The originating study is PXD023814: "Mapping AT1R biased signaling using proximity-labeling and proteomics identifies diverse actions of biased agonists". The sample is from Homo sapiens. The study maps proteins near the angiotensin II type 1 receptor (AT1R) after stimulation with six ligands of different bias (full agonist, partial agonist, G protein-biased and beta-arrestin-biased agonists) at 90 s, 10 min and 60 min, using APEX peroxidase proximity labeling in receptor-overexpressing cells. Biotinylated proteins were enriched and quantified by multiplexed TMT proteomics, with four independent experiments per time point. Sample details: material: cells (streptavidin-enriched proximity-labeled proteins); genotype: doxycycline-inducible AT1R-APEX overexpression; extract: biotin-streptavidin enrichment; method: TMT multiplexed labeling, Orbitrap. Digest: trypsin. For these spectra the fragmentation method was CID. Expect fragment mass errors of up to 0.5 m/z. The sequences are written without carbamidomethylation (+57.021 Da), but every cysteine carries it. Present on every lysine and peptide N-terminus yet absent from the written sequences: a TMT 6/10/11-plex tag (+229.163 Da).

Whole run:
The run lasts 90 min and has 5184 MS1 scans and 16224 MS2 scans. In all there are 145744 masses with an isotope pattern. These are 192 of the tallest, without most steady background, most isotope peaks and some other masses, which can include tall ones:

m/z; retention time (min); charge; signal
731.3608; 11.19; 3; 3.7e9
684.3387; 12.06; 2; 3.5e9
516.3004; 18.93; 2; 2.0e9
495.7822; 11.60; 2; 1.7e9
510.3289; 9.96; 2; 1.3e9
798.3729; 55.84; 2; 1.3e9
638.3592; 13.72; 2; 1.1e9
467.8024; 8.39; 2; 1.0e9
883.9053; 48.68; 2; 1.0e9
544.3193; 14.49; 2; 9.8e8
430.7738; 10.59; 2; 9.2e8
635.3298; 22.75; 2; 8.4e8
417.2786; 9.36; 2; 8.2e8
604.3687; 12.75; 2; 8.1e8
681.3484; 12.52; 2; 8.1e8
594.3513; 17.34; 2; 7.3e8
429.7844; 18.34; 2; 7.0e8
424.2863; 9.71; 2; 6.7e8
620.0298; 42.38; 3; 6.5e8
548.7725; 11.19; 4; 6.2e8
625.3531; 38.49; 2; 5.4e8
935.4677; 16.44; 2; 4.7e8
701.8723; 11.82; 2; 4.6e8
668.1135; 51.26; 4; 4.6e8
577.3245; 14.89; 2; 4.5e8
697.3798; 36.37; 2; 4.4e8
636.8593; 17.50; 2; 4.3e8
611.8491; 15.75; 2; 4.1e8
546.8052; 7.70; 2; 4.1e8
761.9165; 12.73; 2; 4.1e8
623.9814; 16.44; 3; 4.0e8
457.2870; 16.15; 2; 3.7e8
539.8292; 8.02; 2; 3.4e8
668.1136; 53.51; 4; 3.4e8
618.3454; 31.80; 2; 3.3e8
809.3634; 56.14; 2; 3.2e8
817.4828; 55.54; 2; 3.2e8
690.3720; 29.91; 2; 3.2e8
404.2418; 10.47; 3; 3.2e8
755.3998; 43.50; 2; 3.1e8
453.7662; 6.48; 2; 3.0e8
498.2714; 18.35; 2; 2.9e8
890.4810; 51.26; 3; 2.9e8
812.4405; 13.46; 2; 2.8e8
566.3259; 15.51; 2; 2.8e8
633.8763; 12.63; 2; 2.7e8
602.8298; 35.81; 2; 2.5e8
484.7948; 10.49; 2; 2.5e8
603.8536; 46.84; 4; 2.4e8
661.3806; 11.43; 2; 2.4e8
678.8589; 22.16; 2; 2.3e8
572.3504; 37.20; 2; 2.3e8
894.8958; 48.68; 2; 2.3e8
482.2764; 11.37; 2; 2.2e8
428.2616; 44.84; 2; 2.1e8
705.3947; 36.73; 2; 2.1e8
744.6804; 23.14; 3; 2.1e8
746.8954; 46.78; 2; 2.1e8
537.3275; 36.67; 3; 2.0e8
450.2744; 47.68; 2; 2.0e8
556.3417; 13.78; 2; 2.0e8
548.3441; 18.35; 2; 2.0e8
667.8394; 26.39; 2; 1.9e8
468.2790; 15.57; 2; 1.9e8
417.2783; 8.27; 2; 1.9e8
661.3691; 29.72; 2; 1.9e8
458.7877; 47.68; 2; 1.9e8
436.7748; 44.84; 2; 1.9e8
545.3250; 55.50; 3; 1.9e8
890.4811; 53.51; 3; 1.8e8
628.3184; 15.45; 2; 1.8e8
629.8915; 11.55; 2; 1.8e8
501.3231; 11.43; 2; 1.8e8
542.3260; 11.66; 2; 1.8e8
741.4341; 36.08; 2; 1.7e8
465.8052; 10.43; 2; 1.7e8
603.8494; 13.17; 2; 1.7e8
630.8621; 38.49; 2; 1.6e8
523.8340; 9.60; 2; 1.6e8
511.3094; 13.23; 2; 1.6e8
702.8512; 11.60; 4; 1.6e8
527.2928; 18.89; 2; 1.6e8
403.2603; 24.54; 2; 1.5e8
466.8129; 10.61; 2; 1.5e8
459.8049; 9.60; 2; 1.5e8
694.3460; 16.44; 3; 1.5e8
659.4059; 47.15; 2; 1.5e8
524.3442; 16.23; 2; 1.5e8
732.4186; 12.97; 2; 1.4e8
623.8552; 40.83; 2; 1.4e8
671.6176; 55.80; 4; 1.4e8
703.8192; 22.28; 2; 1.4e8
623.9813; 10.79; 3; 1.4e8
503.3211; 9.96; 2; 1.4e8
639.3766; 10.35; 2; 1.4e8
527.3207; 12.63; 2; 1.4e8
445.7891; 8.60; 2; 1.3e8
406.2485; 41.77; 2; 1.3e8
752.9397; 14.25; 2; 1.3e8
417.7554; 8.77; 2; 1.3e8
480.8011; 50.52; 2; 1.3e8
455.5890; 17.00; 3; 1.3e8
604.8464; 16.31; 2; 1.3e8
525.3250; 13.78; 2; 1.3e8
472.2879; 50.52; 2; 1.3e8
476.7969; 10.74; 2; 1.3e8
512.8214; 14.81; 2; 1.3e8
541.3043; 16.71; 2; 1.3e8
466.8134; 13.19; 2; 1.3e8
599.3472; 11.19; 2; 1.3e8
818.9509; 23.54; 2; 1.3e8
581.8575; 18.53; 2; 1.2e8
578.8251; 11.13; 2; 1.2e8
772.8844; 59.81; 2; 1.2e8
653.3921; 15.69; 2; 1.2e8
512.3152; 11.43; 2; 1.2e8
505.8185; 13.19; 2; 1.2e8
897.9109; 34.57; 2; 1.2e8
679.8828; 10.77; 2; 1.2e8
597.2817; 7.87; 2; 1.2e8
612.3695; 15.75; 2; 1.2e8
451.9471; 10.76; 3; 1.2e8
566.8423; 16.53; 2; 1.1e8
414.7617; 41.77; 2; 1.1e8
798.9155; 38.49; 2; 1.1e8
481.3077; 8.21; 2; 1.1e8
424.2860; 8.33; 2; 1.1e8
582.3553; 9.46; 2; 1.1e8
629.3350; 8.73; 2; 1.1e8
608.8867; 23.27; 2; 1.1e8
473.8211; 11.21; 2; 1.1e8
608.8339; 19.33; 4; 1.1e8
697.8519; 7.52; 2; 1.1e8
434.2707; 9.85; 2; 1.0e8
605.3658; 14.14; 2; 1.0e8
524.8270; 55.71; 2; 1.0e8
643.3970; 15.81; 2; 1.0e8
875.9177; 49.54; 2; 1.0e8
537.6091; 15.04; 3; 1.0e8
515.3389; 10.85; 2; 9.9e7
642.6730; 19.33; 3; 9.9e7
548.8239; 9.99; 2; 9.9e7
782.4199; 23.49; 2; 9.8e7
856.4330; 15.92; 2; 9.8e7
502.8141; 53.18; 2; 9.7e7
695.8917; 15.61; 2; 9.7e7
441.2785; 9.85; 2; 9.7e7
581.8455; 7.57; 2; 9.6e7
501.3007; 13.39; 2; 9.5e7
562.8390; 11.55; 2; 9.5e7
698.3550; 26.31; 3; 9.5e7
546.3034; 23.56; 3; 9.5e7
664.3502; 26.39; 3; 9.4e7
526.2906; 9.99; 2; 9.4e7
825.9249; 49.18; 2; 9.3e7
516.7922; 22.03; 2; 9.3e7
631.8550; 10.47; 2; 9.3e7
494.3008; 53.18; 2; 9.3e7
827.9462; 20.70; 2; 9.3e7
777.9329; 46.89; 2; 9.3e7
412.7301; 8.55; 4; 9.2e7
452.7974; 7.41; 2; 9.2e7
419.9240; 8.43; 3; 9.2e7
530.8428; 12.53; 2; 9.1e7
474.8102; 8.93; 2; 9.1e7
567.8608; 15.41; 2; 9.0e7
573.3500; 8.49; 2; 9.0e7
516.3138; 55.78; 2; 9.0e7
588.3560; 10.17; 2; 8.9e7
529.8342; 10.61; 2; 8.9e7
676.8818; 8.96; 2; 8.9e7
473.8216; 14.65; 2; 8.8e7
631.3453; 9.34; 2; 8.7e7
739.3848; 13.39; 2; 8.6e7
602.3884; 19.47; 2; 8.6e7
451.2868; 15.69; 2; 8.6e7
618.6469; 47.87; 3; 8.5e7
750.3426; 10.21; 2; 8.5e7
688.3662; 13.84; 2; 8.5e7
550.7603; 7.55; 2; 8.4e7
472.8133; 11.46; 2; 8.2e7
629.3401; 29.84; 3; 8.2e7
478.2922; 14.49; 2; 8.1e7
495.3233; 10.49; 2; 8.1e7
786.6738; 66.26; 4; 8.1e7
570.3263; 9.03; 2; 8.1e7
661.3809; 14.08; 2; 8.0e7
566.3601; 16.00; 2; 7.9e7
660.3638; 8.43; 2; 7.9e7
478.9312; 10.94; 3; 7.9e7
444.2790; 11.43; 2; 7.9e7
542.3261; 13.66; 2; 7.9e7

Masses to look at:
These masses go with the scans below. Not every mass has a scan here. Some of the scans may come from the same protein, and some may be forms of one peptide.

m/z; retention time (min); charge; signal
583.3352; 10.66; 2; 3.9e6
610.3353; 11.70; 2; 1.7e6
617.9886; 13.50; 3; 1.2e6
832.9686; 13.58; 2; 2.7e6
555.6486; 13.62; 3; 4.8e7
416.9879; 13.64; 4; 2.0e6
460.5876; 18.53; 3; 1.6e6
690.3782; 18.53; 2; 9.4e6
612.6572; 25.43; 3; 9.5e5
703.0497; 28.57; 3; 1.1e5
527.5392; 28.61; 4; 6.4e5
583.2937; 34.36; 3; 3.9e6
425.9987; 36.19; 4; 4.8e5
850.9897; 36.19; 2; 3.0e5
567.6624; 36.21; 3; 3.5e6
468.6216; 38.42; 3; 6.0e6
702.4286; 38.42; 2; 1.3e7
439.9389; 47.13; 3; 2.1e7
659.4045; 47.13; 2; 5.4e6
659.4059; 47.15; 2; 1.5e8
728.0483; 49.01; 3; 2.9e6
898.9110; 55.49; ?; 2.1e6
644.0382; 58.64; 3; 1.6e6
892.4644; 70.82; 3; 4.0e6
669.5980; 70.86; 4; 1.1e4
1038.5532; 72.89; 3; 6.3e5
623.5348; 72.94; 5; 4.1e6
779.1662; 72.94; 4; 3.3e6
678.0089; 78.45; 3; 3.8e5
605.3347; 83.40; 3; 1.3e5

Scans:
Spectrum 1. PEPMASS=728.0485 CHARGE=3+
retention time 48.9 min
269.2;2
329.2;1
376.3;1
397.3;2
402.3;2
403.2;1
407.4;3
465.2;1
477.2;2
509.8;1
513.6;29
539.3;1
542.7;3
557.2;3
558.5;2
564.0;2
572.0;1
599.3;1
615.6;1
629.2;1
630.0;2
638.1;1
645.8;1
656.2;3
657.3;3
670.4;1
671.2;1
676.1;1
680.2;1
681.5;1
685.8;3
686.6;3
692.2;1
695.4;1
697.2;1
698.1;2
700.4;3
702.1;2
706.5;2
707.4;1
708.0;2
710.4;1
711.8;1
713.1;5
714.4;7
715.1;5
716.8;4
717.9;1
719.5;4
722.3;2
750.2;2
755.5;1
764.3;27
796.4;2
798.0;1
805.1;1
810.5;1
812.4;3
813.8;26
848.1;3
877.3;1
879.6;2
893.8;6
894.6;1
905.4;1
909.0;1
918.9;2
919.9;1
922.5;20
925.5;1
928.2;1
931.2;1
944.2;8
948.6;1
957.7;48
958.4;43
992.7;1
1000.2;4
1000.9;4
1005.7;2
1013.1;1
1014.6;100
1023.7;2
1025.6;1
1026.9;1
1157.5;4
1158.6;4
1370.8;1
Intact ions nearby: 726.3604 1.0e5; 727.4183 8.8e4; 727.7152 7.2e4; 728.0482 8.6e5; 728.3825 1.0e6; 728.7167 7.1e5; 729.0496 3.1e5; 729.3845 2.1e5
Candidate: VQAERPDTMLGVVCGALH
Est. probability: 99%
From: Acetyl-CoA carboxylase 1 (ACACA, Q13085)
Interpreted peaks:
269.2 y2+
407.4 b5++
513.6 b7++
557.2 y5+
656.2 y6+
714.4 b11++
764.3 b12++
812.4 y8+
813.8 b13++
957.7 b16++
1157.5 y11+

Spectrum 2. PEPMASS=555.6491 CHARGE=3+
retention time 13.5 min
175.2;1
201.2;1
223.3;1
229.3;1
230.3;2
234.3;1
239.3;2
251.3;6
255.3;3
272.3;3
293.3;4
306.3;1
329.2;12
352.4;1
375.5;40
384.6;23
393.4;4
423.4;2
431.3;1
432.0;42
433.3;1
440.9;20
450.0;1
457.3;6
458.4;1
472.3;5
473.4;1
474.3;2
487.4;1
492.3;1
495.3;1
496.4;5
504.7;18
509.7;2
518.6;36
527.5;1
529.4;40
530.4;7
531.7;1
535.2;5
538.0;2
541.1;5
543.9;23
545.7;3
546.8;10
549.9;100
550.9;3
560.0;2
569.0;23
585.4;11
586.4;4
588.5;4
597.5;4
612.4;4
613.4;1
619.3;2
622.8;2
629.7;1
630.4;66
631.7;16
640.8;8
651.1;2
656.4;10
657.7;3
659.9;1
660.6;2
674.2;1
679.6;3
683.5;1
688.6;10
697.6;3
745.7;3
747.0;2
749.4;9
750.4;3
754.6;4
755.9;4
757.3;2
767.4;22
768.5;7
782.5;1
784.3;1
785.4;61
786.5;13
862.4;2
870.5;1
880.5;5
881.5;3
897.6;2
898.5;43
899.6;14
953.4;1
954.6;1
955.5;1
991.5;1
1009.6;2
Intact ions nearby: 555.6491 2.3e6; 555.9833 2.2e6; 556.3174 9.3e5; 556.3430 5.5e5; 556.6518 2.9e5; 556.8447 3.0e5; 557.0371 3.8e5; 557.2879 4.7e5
Candidate: VQQAELHTGSLPR
Est. probability: 99%
From: Acetyl-CoA carboxylase 1 (ACACA, Q13085)
Interpreted peaks:
272.3 y2+
329.2 b1+
384.6 y7++
432.0 y8-H2O++
440.9 y8++ or b6-H2O++
457.3 b2+
458.4 b2+ isotope
472.3 y4+
473.4 y4+ isotope
518.6 b7++
529.4 y5+
530.4 y5+ isotope
549.9 precursor-H2O+++
569.0 b8++
585.4 b3+
586.4 b3+ isotope
597.5 b9++
612.4 y6-H2O+
613.4 y6-H2O+ isotope
630.4 y6+
640.8 b10++
656.4 b4+
688.6 b11-H2O++
697.6 b11++
749.4 y7-H2O+
767.4 y7+
785.4 b5+
786.5 b5+ isotope
898.5 b6+
899.6 b6+ isotope

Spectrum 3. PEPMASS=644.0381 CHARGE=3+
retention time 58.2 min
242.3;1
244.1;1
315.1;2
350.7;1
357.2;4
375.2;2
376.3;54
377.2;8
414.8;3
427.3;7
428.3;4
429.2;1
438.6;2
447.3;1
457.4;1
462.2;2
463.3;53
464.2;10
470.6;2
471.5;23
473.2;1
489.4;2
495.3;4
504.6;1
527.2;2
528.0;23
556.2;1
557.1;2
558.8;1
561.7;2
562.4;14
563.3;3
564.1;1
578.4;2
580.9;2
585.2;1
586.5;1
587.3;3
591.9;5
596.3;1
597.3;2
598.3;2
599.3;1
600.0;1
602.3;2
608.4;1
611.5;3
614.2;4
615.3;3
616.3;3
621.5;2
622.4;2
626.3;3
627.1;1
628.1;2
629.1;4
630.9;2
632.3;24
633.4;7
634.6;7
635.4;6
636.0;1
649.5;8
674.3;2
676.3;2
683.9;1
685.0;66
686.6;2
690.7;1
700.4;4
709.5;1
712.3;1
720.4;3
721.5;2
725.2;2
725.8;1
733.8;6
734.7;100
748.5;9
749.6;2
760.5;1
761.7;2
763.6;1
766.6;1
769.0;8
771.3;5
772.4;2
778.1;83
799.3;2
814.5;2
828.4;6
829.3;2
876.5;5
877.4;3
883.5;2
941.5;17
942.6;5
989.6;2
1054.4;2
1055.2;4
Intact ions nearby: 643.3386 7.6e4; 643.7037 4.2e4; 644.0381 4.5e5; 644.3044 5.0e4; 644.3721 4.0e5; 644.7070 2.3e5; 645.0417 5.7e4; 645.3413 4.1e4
Candidate: GAAAEAAGILQDAVSK
Est. probability: 99%
From: Huntingtin-interacting protein 1-related protein (HIP1R, O75146)
Interpreted peaks:
376.3 y1+
377.2 y1+ isotope
414.8 b8++
463.3 y2+
464.2 y2+ isotope
471.5 b9++
528.0 b10++
562.4 y3+
563.3 y3+ isotope
591.9 b11++
685.0 b13++
700.4 b6+
734.7 b14++
748.5 y5+
749.6 y5+ isotope
778.1 b15++
828.4 b8+
829.3 b8+ isotope
876.5 y6+
877.4 y6+ isotope
941.5 b9+
942.6 b9+ isotope
989.6 y7+

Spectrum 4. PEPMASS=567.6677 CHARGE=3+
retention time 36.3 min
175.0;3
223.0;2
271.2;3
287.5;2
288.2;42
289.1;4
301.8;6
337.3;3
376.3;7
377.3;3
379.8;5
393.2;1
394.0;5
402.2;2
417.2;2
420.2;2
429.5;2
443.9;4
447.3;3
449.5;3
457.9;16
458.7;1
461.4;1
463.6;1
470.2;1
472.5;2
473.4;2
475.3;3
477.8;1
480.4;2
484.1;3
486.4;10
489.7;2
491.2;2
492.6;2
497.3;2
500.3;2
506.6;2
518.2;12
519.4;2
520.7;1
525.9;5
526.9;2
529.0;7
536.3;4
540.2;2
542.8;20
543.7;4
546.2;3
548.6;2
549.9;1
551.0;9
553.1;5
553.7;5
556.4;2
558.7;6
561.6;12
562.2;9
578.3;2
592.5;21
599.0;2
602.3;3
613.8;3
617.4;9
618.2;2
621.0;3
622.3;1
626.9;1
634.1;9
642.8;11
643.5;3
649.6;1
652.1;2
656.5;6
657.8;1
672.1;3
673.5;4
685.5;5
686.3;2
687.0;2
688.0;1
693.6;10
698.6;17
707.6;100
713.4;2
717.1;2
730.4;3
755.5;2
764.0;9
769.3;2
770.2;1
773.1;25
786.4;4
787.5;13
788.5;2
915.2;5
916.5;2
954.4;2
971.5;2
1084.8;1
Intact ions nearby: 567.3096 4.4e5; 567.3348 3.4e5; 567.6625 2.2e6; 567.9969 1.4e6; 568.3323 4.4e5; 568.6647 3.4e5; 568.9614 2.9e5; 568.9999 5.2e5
Candidate: RSEALQGLVTELR
Est. probability: 99%
From: Rho GTPase-activating protein 22 (ARHGAP22, Q7Z5H3)
Interpreted peaks:
175.0 y1+
288.2 y2+
417.2 y3+
457.9 b6++
486.4 b7++
518.2 y4+
519.4 y4+ isotope
542.8 b8++
561.6 precursor-H2O+++
592.5 b9++
602.3 b3+
617.4 y5+
618.2 y5+ isotope
634.1 b10-H2O++
642.8 b10++
673.5 b4+
698.6 b11-H2O++
707.6 b11++
730.4 y6+
764.0 b12++
786.4 b5+
787.5 y7+
788.5 y7+ isotope
971.5 b7+

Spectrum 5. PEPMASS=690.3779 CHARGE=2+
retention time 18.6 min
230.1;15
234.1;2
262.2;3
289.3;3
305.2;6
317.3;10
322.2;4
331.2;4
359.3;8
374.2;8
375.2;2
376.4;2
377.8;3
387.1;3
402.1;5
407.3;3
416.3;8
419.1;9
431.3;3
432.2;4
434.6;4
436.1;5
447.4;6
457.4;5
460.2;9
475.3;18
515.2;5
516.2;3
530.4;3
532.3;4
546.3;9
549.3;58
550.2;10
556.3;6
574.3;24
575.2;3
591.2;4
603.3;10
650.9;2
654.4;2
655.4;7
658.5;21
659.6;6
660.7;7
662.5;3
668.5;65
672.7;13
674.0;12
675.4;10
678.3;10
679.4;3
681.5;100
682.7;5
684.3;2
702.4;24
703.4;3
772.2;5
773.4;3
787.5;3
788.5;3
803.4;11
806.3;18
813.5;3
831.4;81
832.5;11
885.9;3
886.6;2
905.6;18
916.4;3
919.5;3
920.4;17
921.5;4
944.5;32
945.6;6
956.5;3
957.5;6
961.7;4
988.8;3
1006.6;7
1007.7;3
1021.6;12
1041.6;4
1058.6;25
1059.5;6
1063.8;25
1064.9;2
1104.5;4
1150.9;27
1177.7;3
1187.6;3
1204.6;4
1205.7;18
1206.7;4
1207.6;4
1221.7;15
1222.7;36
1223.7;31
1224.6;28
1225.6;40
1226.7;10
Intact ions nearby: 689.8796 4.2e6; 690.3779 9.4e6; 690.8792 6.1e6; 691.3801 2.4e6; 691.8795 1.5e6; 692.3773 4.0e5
Candidate: SGTVQELNFR
Est. probability: 99%
From: Acetyl-CoA carboxylase 1 (ACACA, Q13085) (or a close relative)
Interpreted peaks:
289.3 a1+
305.2 y2-NH3+
317.3 b1+
322.2 y2+
374.2 b2+
375.2 b2+ isotope
419.1 y3-NH3+
436.1 y3+
447.4 a3+
457.4 b3-H2O+
475.3 b3+
546.3 a4+
549.3 y4+
550.2 y4+ isotope
556.3 b4-H2O+
574.3 b4+
575.2 b4+ isotope
678.3 y5+
679.4 y5+ isotope
681.5 precursor-H2O++
684.3 b5-H2O+
702.4 b5+
703.4 b5+ isotope
806.3 y6+
813.5 b6-H2O+
831.4 b6+
832.5 b6+ isotope
905.6 y7+
944.5 b7+
945.6 b7+ isotope
1006.6 y8+
1007.7 y8+ isotope
1041.6 b8-NH3+
1058.6 b8+
1059.5 b8+ isotope
1063.8 y9+
1064.9 y9+ isotope
1187.6 b9-H2O+
1205.7 b9+
1206.7 b9+ isotope

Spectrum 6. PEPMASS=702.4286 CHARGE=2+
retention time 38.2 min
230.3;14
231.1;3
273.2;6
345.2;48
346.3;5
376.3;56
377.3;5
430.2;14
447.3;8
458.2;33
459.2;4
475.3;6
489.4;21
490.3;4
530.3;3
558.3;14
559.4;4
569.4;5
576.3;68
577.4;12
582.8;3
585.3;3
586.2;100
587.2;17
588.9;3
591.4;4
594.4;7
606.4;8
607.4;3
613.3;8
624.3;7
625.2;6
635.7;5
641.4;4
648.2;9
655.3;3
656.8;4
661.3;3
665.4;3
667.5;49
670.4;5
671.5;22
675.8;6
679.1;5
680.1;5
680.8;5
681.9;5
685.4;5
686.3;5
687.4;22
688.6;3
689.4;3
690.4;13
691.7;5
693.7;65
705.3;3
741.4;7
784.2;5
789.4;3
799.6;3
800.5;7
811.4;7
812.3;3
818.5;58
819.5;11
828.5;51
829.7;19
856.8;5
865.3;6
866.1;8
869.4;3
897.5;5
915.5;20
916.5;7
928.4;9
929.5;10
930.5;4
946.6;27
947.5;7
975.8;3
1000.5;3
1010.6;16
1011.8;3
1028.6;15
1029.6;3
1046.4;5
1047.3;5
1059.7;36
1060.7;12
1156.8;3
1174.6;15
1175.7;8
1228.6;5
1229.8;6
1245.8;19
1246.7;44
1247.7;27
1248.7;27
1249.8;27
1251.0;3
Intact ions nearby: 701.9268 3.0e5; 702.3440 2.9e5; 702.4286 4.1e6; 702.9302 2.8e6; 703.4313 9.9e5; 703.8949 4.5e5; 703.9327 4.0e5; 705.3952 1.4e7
Candidate: DLQIESLK
Est. probability: 99%
From: Huntingtin-interacting protein 1-related protein (HIP1R, O75146)
Interpreted peaks:
345.2 b1+
376.3 y1+
377.3 y1+ isotope
430.2 a2+
458.2 b2+
459.2 b2+ isotope
489.4 y2+
490.3 y2+ isotope
558.3 a3+
576.3 y3+
577.4 y3+ isotope
586.2 b3+
587.2 b3+ isotope
671.5 a4+
687.4 y4-H2O+
688.6 y4-H2O+ isotope
693.7 precursor-H2O++
811.4 b5-NH3+
812.3 b5-NH3+ isotope
818.5 y5+
819.5 y5+ isotope
828.5 b5+
829.7 b5+ isotope
897.5 b6-H2O+
915.5 b6+
916.5 b6+ isotope
929.5 y6-NH3+
930.5 y6-NH3+ isotope
946.6 y6+
947.5 y6+ isotope
1000.5 a7+
1010.6 b7-H2O+
1011.8 b7-H2O+ isotope
1028.6 b7+
1029.6 b7+ isotope
1059.7 y7+
1060.7 y7+ isotope

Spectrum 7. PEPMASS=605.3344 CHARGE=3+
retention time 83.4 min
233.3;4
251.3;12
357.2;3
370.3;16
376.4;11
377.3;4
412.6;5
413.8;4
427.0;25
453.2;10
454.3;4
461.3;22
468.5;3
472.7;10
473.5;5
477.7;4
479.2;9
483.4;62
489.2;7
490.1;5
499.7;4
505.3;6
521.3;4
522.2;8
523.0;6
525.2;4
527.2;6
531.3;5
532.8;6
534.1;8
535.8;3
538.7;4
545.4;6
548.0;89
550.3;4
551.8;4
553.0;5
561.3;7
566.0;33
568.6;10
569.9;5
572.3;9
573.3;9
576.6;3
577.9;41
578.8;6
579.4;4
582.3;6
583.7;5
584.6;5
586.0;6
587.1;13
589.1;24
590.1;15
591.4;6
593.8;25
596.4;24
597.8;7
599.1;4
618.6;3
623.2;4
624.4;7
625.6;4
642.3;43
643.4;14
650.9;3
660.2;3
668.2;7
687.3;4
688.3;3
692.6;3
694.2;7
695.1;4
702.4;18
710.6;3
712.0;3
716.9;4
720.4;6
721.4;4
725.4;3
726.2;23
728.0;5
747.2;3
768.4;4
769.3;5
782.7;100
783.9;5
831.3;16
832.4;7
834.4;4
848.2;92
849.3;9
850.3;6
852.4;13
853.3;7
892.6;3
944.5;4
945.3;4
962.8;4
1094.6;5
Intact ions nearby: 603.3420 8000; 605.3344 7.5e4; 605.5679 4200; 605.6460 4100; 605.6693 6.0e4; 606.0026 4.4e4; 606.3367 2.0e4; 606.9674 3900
Candidate: DPSLPLLELQDIMT
Est. probability: 90%
From: Acetyl-CoA carboxylase 1 (ACACA, Q13085)
Interpreted peaks:
251.3 y2+
370.3 b5++
427.0 b6++
479.2 y4+
483.4 b7++
548.0 b8++
589.1 y5-H2O+
642.3 b4+
643.4 b4+ isotope
702.4 y6-H2O+
720.4 y6+
726.2 b11++
782.7 b12++
848.2 b13++
852.4 b6+
853.3 b6+ isotope
1094.6 b8+

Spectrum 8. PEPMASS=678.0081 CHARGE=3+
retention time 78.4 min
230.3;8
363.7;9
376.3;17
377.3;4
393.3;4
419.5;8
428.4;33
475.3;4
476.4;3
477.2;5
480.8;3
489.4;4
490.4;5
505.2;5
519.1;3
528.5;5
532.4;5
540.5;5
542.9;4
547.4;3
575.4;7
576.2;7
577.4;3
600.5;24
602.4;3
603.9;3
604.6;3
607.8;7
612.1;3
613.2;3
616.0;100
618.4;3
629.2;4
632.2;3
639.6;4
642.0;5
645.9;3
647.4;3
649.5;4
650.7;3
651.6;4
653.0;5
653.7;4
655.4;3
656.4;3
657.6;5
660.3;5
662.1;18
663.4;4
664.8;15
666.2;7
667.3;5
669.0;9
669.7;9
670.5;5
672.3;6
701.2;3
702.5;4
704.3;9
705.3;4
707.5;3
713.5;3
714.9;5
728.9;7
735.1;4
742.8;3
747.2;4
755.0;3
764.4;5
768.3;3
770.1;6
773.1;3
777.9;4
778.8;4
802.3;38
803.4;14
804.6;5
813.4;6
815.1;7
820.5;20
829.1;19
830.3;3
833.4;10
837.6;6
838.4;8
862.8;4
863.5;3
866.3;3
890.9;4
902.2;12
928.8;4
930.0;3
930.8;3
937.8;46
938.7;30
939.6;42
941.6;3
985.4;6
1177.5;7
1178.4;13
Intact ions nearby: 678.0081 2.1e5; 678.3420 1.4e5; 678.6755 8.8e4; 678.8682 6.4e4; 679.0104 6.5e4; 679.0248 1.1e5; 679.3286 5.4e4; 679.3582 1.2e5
Candidate: YFFDFLDEQAEK plus a sodium ion in place of a proton (+21.982 Da), site not determined
Est. probability: 90%
From: Plexin-B2 (PLXNB2, O15031)
Interpreted peaks:
376.3 y1+
377.3 y1+ isotope
393.3 b1+
505.2 y2+
600.5 b7++
616.0 y8++
664.8 b8++
704.3 y4+
705.3 y4+ isotope
802.3 b4+
803.4 b4+ isotope
820.5 y11++
829.1 b11++
833.4 y5+

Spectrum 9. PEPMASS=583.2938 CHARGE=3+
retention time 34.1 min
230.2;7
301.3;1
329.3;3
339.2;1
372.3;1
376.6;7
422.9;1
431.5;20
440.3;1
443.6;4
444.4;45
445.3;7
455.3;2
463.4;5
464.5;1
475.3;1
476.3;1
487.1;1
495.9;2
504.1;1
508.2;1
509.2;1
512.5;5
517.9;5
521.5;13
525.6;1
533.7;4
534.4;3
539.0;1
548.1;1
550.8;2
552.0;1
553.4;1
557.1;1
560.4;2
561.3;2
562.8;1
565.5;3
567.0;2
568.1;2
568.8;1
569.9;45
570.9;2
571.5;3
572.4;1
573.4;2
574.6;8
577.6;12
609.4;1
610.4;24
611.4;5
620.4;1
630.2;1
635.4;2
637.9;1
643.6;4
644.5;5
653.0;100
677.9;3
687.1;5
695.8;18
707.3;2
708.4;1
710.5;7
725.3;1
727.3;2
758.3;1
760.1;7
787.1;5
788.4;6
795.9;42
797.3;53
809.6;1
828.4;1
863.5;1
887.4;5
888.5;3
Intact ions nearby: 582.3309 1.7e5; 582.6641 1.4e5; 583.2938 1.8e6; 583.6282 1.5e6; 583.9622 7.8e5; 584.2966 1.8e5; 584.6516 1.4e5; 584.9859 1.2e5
Candidate: unidentified

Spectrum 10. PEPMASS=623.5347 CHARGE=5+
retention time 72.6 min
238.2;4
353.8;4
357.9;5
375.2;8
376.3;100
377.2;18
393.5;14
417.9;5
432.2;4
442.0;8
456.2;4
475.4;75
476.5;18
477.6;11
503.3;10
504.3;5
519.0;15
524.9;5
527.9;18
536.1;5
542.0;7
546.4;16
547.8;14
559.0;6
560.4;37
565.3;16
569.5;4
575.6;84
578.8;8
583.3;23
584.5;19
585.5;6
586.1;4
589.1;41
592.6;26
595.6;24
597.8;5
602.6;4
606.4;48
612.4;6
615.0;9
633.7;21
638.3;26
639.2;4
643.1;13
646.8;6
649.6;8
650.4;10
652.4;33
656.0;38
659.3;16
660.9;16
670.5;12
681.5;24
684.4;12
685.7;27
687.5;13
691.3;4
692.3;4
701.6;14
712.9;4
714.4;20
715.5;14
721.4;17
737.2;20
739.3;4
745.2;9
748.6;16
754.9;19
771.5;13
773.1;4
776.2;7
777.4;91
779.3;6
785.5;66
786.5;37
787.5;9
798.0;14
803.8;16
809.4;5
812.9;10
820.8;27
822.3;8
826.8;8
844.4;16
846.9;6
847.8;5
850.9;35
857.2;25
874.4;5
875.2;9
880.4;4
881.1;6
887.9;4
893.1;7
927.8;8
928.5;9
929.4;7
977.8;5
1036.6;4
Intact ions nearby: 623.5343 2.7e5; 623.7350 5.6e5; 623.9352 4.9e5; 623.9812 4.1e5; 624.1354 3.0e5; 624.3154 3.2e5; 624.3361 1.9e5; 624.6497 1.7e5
Candidate: IIEEAPATIATPAVFEHMEQCAVK
Est. probability: 99%
From: Acetyl-CoA carboxylase 1 (ACACA, Q13085)
Interpreted peaks:
376.3 y1+
377.2 y1+ isotope
456.2 b2+
475.4 y2+
476.5 y2+ isotope
546.4 y3+
560.4 y12+++
592.6 y13+++
714.4 b4+
777.4 y19+++
785.5 b5+
786.5 b5+ isotope
1036.6 b8-H2O+

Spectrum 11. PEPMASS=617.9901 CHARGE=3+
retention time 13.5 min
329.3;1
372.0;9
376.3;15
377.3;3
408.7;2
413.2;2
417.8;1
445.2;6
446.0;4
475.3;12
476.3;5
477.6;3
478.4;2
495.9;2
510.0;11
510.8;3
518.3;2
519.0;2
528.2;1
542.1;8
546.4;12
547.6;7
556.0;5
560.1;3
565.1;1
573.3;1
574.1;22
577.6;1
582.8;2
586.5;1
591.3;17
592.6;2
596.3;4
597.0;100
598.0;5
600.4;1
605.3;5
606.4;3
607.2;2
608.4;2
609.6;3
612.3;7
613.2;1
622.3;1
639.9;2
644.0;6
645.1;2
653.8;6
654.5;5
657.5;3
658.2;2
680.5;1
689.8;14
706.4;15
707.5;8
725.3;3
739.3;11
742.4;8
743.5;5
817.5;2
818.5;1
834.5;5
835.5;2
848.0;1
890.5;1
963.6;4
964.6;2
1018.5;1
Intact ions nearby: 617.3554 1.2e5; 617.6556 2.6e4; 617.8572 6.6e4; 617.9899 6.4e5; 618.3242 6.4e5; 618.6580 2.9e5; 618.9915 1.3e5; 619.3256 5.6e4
Relative to scan 10, the neutral mass is about 1261.69 Da lighter. Shared peaks include scan 10's y1+, y2+ and y3+.
Candidate: VFEHM[Oxidation]EQCAVK
Est. probability: 99%
From: Acetyl-CoA carboxylase 1 (ACACA, Q13085)
Interpreted peaks:
372.0 b4++
376.3 y1+
377.3 y1+ isotope
445.2 b5++
475.3 y2+
510.0 b6++
546.4 y3+
556.0 y7++
574.1 b7++
605.3 b3+
653.8 b8++
689.8 b9++
706.4 y4+
707.5 y4+ isotope
739.3 b10++
742.4 b4+
817.5 y5-NH3+
818.5 y5-NH3+ isotope
834.5 y5+
835.5 y5+ isotope
963.6 y6+
964.6 y6+ isotope

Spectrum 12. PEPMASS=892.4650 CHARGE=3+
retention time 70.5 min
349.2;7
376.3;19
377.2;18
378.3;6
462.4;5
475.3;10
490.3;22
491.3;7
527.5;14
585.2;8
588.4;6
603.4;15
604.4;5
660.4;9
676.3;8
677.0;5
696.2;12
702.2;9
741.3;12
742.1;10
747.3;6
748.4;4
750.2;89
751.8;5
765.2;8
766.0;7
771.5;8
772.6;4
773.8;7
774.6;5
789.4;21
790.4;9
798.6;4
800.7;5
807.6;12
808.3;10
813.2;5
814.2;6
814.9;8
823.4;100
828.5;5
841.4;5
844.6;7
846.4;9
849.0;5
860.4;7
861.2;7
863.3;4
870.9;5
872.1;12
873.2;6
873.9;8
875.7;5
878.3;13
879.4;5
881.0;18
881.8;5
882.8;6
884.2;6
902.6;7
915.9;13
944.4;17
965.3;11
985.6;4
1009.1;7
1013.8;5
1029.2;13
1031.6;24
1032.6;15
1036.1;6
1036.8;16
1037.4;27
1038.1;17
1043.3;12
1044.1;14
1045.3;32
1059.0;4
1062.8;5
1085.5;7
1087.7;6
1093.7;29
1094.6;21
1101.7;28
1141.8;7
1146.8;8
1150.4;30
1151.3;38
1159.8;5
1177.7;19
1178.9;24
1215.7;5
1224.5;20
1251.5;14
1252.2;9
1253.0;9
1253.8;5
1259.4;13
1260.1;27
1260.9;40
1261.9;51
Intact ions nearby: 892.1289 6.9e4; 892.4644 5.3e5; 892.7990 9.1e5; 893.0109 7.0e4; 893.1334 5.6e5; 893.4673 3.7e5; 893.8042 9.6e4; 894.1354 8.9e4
Candidate: FIIGSVSEDNSEDEISNLVK plus a sodium ion in place of a proton (+21.982 Da), site not determined
Est. probability: 90%
From: Acetyl-CoA carboxylase 1 (ACACA, Q13085)
Interpreted peaks:
349.2 a1+
376.3 y1+
475.3 y2+
490.3 b2+
491.3 b2+ isotope
588.4 y3+
603.4 b3+
604.4 b3+ isotope
660.4 b4+
750.2 y11++
771.5 y5-H2O+
772.6 y5-H2O+ isotope
789.4 y5+
790.4 y5+ isotope
807.6 y12++
823.4 b13++
828.5 b6-H2O+
846.4 b6+
872.1 y13++
902.6 y6+
965.3 y15++
1031.6 y7+
1032.6 y7+ isotope
1093.7 y18++
1146.8 y8+
1150.4 y19++ or b19++
1177.7 b9+

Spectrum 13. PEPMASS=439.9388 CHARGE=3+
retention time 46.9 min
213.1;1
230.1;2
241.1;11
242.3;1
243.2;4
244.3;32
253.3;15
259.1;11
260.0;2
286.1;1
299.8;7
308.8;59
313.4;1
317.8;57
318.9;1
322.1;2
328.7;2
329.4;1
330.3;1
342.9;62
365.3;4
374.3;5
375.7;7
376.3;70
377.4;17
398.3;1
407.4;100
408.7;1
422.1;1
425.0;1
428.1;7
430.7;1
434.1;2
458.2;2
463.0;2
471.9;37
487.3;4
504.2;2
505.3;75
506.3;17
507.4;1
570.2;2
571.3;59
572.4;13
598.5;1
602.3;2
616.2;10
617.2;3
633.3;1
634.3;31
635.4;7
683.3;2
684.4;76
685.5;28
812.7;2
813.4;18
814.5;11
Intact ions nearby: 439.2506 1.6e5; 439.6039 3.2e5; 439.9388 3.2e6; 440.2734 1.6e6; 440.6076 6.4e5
Candidate: LDLLEEK
Est. probability: 99%
From: Acetyl-CoA carboxylase 1 (ACACA, Q13085)
Interpreted peaks:
253.3 y2++
317.8 y3++
342.9 b4++
365.3 y4-H2O++
374.3 y4++
376.3 y1+
377.4 y1+ isotope
407.4 b5++
458.2 b2+
471.9 b6++
487.3 y2-H2O+
505.3 y2+
506.3 y2+ isotope
571.3 b3+
572.4 b3+ isotope
634.3 y3+
635.4 y3+ isotope
684.4 b4+
685.5 b4+ isotope
813.4 b5+
814.5 b5+ isotope

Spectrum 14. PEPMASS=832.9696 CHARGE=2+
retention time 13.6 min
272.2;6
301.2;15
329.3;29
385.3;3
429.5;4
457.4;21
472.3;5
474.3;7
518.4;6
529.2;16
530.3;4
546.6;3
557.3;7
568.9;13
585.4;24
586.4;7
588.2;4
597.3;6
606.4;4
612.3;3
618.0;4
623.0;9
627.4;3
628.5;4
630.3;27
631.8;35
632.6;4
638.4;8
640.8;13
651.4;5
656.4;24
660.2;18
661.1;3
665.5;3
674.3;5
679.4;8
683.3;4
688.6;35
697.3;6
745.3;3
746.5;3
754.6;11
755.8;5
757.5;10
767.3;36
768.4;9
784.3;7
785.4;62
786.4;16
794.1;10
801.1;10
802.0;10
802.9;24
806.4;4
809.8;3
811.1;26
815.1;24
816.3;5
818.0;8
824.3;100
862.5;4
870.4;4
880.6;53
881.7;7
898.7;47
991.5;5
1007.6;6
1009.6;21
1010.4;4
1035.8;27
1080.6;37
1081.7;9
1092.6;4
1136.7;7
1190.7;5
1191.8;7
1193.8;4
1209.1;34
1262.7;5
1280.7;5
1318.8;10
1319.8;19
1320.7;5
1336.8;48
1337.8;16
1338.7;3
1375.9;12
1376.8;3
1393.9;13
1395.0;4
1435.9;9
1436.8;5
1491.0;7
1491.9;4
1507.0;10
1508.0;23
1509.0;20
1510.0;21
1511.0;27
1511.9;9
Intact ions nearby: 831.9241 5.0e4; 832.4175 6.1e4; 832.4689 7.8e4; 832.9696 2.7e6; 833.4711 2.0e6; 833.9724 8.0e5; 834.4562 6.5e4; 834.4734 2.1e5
The same neutral mass as scan 2, in a different charge state and at about the same time. Shared peaks include that scan's b5+, b6+, b8++, y2+, y4+, y5+, y6+ and y7+.
Candidate: VQQAELHTGSLPR
Est. probability: 99%
From: Acetyl-CoA carboxylase 1 (ACACA, Q13085)
Interpreted peaks:
272.2 y2+
301.2 a1+
329.3 b1+
385.3 y3+
457.4 b2+
472.3 y4+
529.2 y5+
530.3 y5+ isotope
568.9 b8++
585.4 b3+
586.4 b3+ isotope
612.3 y6-H2O+
628.5 a4+
630.3 y6+
638.4 b4-H2O+
656.4 b4+
757.5 a5+
767.3 y7+
785.4 b5+
786.4 b5+ isotope
824.3 precursor-H2O++
862.5 y8-H2O+
880.6 y8+
898.7 b6+
991.5 y9-H2O+
1007.6 a7+
1009.6 y9+
1010.4 y9+ isotope
1080.6 y10+
1081.7 y10+ isotope
1136.7 b8+
1190.7 y11-H2O+
1193.8 b9+
1262.7 b10-H2O+
1280.7 b10+
1318.8 y12-H2O+
1336.8 y12+
1337.8 y12+ isotope
1393.9 b11+
1395.0 b11+ isotope
1491.0 b12+
1491.9 b12+ isotope

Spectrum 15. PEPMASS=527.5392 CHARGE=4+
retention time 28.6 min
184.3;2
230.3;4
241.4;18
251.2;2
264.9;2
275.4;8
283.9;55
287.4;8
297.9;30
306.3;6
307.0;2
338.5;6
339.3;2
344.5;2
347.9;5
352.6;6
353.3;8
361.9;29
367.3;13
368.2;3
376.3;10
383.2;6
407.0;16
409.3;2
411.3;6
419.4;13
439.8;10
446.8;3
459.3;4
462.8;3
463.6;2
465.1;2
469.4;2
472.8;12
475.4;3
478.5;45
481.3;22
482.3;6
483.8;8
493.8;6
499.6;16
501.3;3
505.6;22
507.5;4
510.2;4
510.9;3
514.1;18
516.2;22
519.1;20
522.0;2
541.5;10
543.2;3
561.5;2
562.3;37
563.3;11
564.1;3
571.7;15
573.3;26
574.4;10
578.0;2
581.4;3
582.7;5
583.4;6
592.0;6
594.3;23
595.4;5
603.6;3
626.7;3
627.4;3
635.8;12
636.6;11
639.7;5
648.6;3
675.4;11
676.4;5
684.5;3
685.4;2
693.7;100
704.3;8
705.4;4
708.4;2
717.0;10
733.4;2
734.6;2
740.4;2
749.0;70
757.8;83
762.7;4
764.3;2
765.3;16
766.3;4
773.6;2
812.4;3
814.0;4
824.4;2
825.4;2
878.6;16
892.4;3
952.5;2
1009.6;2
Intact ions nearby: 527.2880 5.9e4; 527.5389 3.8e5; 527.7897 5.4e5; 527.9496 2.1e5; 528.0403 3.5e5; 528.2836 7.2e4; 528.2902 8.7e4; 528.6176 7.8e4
Candidate: HNIQDEDTIHIWK
Est. probability: 99%
From: Plexin-B2 (PLXNB2, O15031)
Interpreted peaks:
241.4 b2++
297.9 b3++
361.9 b4++
367.3 b1+
368.2 b1+ isotope
376.3 y1+
407.0 y4++
419.4 b5++
478.5 b10+++
481.3 b2+
482.3 b2+ isotope
483.8 b6++
505.6 y10+++ or y6-NH3++
514.1 y6++
516.2 b11+++
541.5 b7++
562.3 y2+
563.3 y2+ isotope
571.7 y7++
594.3 b3+
595.4 b3+ isotope
635.8 y8++
675.4 y3+
676.4 y3+ isotope
693.7 y9++
704.3 b4-H2O+
717.0 b10++
757.8 y10++
812.4 y4+
814.0 y11++

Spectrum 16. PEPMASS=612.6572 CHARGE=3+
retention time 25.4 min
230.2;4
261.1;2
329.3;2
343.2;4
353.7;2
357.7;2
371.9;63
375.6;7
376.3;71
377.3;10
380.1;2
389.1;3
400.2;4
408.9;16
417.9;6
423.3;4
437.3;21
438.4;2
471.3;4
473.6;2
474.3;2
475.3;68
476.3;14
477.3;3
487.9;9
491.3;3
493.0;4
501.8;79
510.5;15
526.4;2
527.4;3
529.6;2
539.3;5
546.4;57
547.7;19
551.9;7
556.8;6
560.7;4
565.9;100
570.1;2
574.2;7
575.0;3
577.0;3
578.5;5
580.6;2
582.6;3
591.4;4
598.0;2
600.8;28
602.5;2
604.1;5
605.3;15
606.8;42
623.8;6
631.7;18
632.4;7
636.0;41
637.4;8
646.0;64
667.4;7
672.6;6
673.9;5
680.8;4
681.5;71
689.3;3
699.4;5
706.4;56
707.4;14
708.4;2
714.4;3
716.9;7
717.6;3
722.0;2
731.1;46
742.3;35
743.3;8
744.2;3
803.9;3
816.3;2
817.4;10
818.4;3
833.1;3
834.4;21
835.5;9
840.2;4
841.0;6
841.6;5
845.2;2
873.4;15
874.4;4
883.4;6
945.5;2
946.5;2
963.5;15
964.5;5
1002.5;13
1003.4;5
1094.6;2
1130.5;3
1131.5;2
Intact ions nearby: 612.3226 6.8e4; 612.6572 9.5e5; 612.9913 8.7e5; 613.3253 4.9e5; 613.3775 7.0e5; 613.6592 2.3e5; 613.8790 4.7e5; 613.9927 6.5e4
Against scan 11, the neutral mass is about 16.00 Da lighter. The peaks in common include scan 11's b4+, b4++, y1+, y2+, y3+, y4+, y5+ and y6+. Shifted by that mass, divided by the ion's charge: scan 11's b5++ to 437.3, b6++ to 501.8, b7++ to 565.9, b8++ to 646.0, b9++ to 681.5.
Candidate: VFEHMEQCAVK
Est. probability: 99%
From: Acetyl-CoA carboxylase 1 (ACACA, Q13085)
Interpreted peaks:
329.3 b1+
371.9 b4++
376.3 y1+
377.3 y1+ isotope
437.3 b5++
475.3 y2+
501.8 b6++
546.4 y3+
547.7 y7++
565.9 b7++
605.3 b3+
606.8 precursor-H2O+++
646.0 b8++
680.8 y9++
681.5 b9++
706.4 y4+
707.4 y4+ isotope
731.1 b10++
742.3 b4+
743.3 b4+ isotope
817.4 y5-NH3+
818.4 y5-NH3+ isotope
834.4 y5+
835.5 y5+ isotope
873.4 b5+
874.4 b5+ isotope
963.5 y6+
964.5 y6+ isotope
1002.5 b6+
1003.4 b6+ isotope
1130.5 b7+
1131.5 b7+ isotope

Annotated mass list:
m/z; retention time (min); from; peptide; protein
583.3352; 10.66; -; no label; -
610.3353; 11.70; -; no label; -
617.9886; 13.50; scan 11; VFEHM[Oxidation]EQCAVK; ACACA
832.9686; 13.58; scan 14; VQQAELHTGSLPR; ACACA
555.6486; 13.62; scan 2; VQQAELHTGSLPR; ACACA
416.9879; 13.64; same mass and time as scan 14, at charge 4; VQQAELHTGSLPR; ACACA
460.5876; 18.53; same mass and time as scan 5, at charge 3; SGTVQELNFR; ACACA (or a close relative)
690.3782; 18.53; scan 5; SGTVQELNFR; ACACA (or a close relative)
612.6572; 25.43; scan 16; VFEHMEQCAVK; ACACA
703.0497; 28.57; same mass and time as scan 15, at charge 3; HNIQDEDTIHIWK; PLXNB2
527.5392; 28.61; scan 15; HNIQDEDTIHIWK; PLXNB2
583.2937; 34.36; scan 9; no label; -
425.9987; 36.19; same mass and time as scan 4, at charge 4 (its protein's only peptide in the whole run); RSEALQGLVTELR; ARHGAP22 (rests on one peptide)
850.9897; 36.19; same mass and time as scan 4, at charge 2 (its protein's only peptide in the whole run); RSEALQGLVTELR; ARHGAP22 (rests on one peptide)
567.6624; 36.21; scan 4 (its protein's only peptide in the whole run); RSEALQGLVTELR; ARHGAP22 (rests on one peptide)
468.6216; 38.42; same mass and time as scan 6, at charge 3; DLQIESLK; HIP1R
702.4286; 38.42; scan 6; DLQIESLK; HIP1R
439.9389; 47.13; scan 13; LDLLEEK; ACACA
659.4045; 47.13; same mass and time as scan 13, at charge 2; LDLLEEK; ACACA
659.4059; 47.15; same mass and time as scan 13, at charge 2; LDLLEEK; ACACA
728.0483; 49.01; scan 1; VQAERPDTMLGVVCGALH; ACACA
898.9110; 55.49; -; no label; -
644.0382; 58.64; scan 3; GAAAEAAGILQDAVSK; HIP1R
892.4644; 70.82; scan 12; FIIGSVSEDNSEDEISNLVK and a sodium ion in place of a proton (+21.982 Da), position not fixed by the fragments; ACACA
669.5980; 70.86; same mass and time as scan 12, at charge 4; FIIGSVSEDNSEDEISNLVK + a sodium ion in place of a proton (+21.982 Da) (site open); ACACA
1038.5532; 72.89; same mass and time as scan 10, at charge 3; IIEEAPATIATPAVFEHMEQCAVK; ACACA
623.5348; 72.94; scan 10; IIEEAPATIATPAVFEHMEQCAVK; ACACA
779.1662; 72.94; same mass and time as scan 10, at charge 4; IIEEAPATIATPAVFEHMEQCAVK; ACACA
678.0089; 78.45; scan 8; YFFDFLDEQAEK with a sodium ion in place of a proton (+21.982 Da); the site is not settled; PLXNB2
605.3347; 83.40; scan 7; DPSLPLLELQDIMT; ACACA

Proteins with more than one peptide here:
- Scans 1, 2, 5, 7, 10, 11, 12, 13, 14 and 16: 8 peptides of Acetyl-CoA carboxylase 1 (ACACA, Q13085). These scans cover residues 19-45, 387-410, 523-532, 621-638, 826-838 and 891-904 of its 2346 residues. 1 of the peptides could also come from a close relative.
- Scans 3 and 6: 2 peptides of Huntingtin-interacting protein 1-related protein (HIP1R, O75146). These scans cover residues 353-360 and 626-641 of its 1068 residues.
- Scans 8 and 15: 2 peptides of Plexin-B2 (PLXNB2, O15031). These scans cover residues 1656-1680 of its 1838 residues.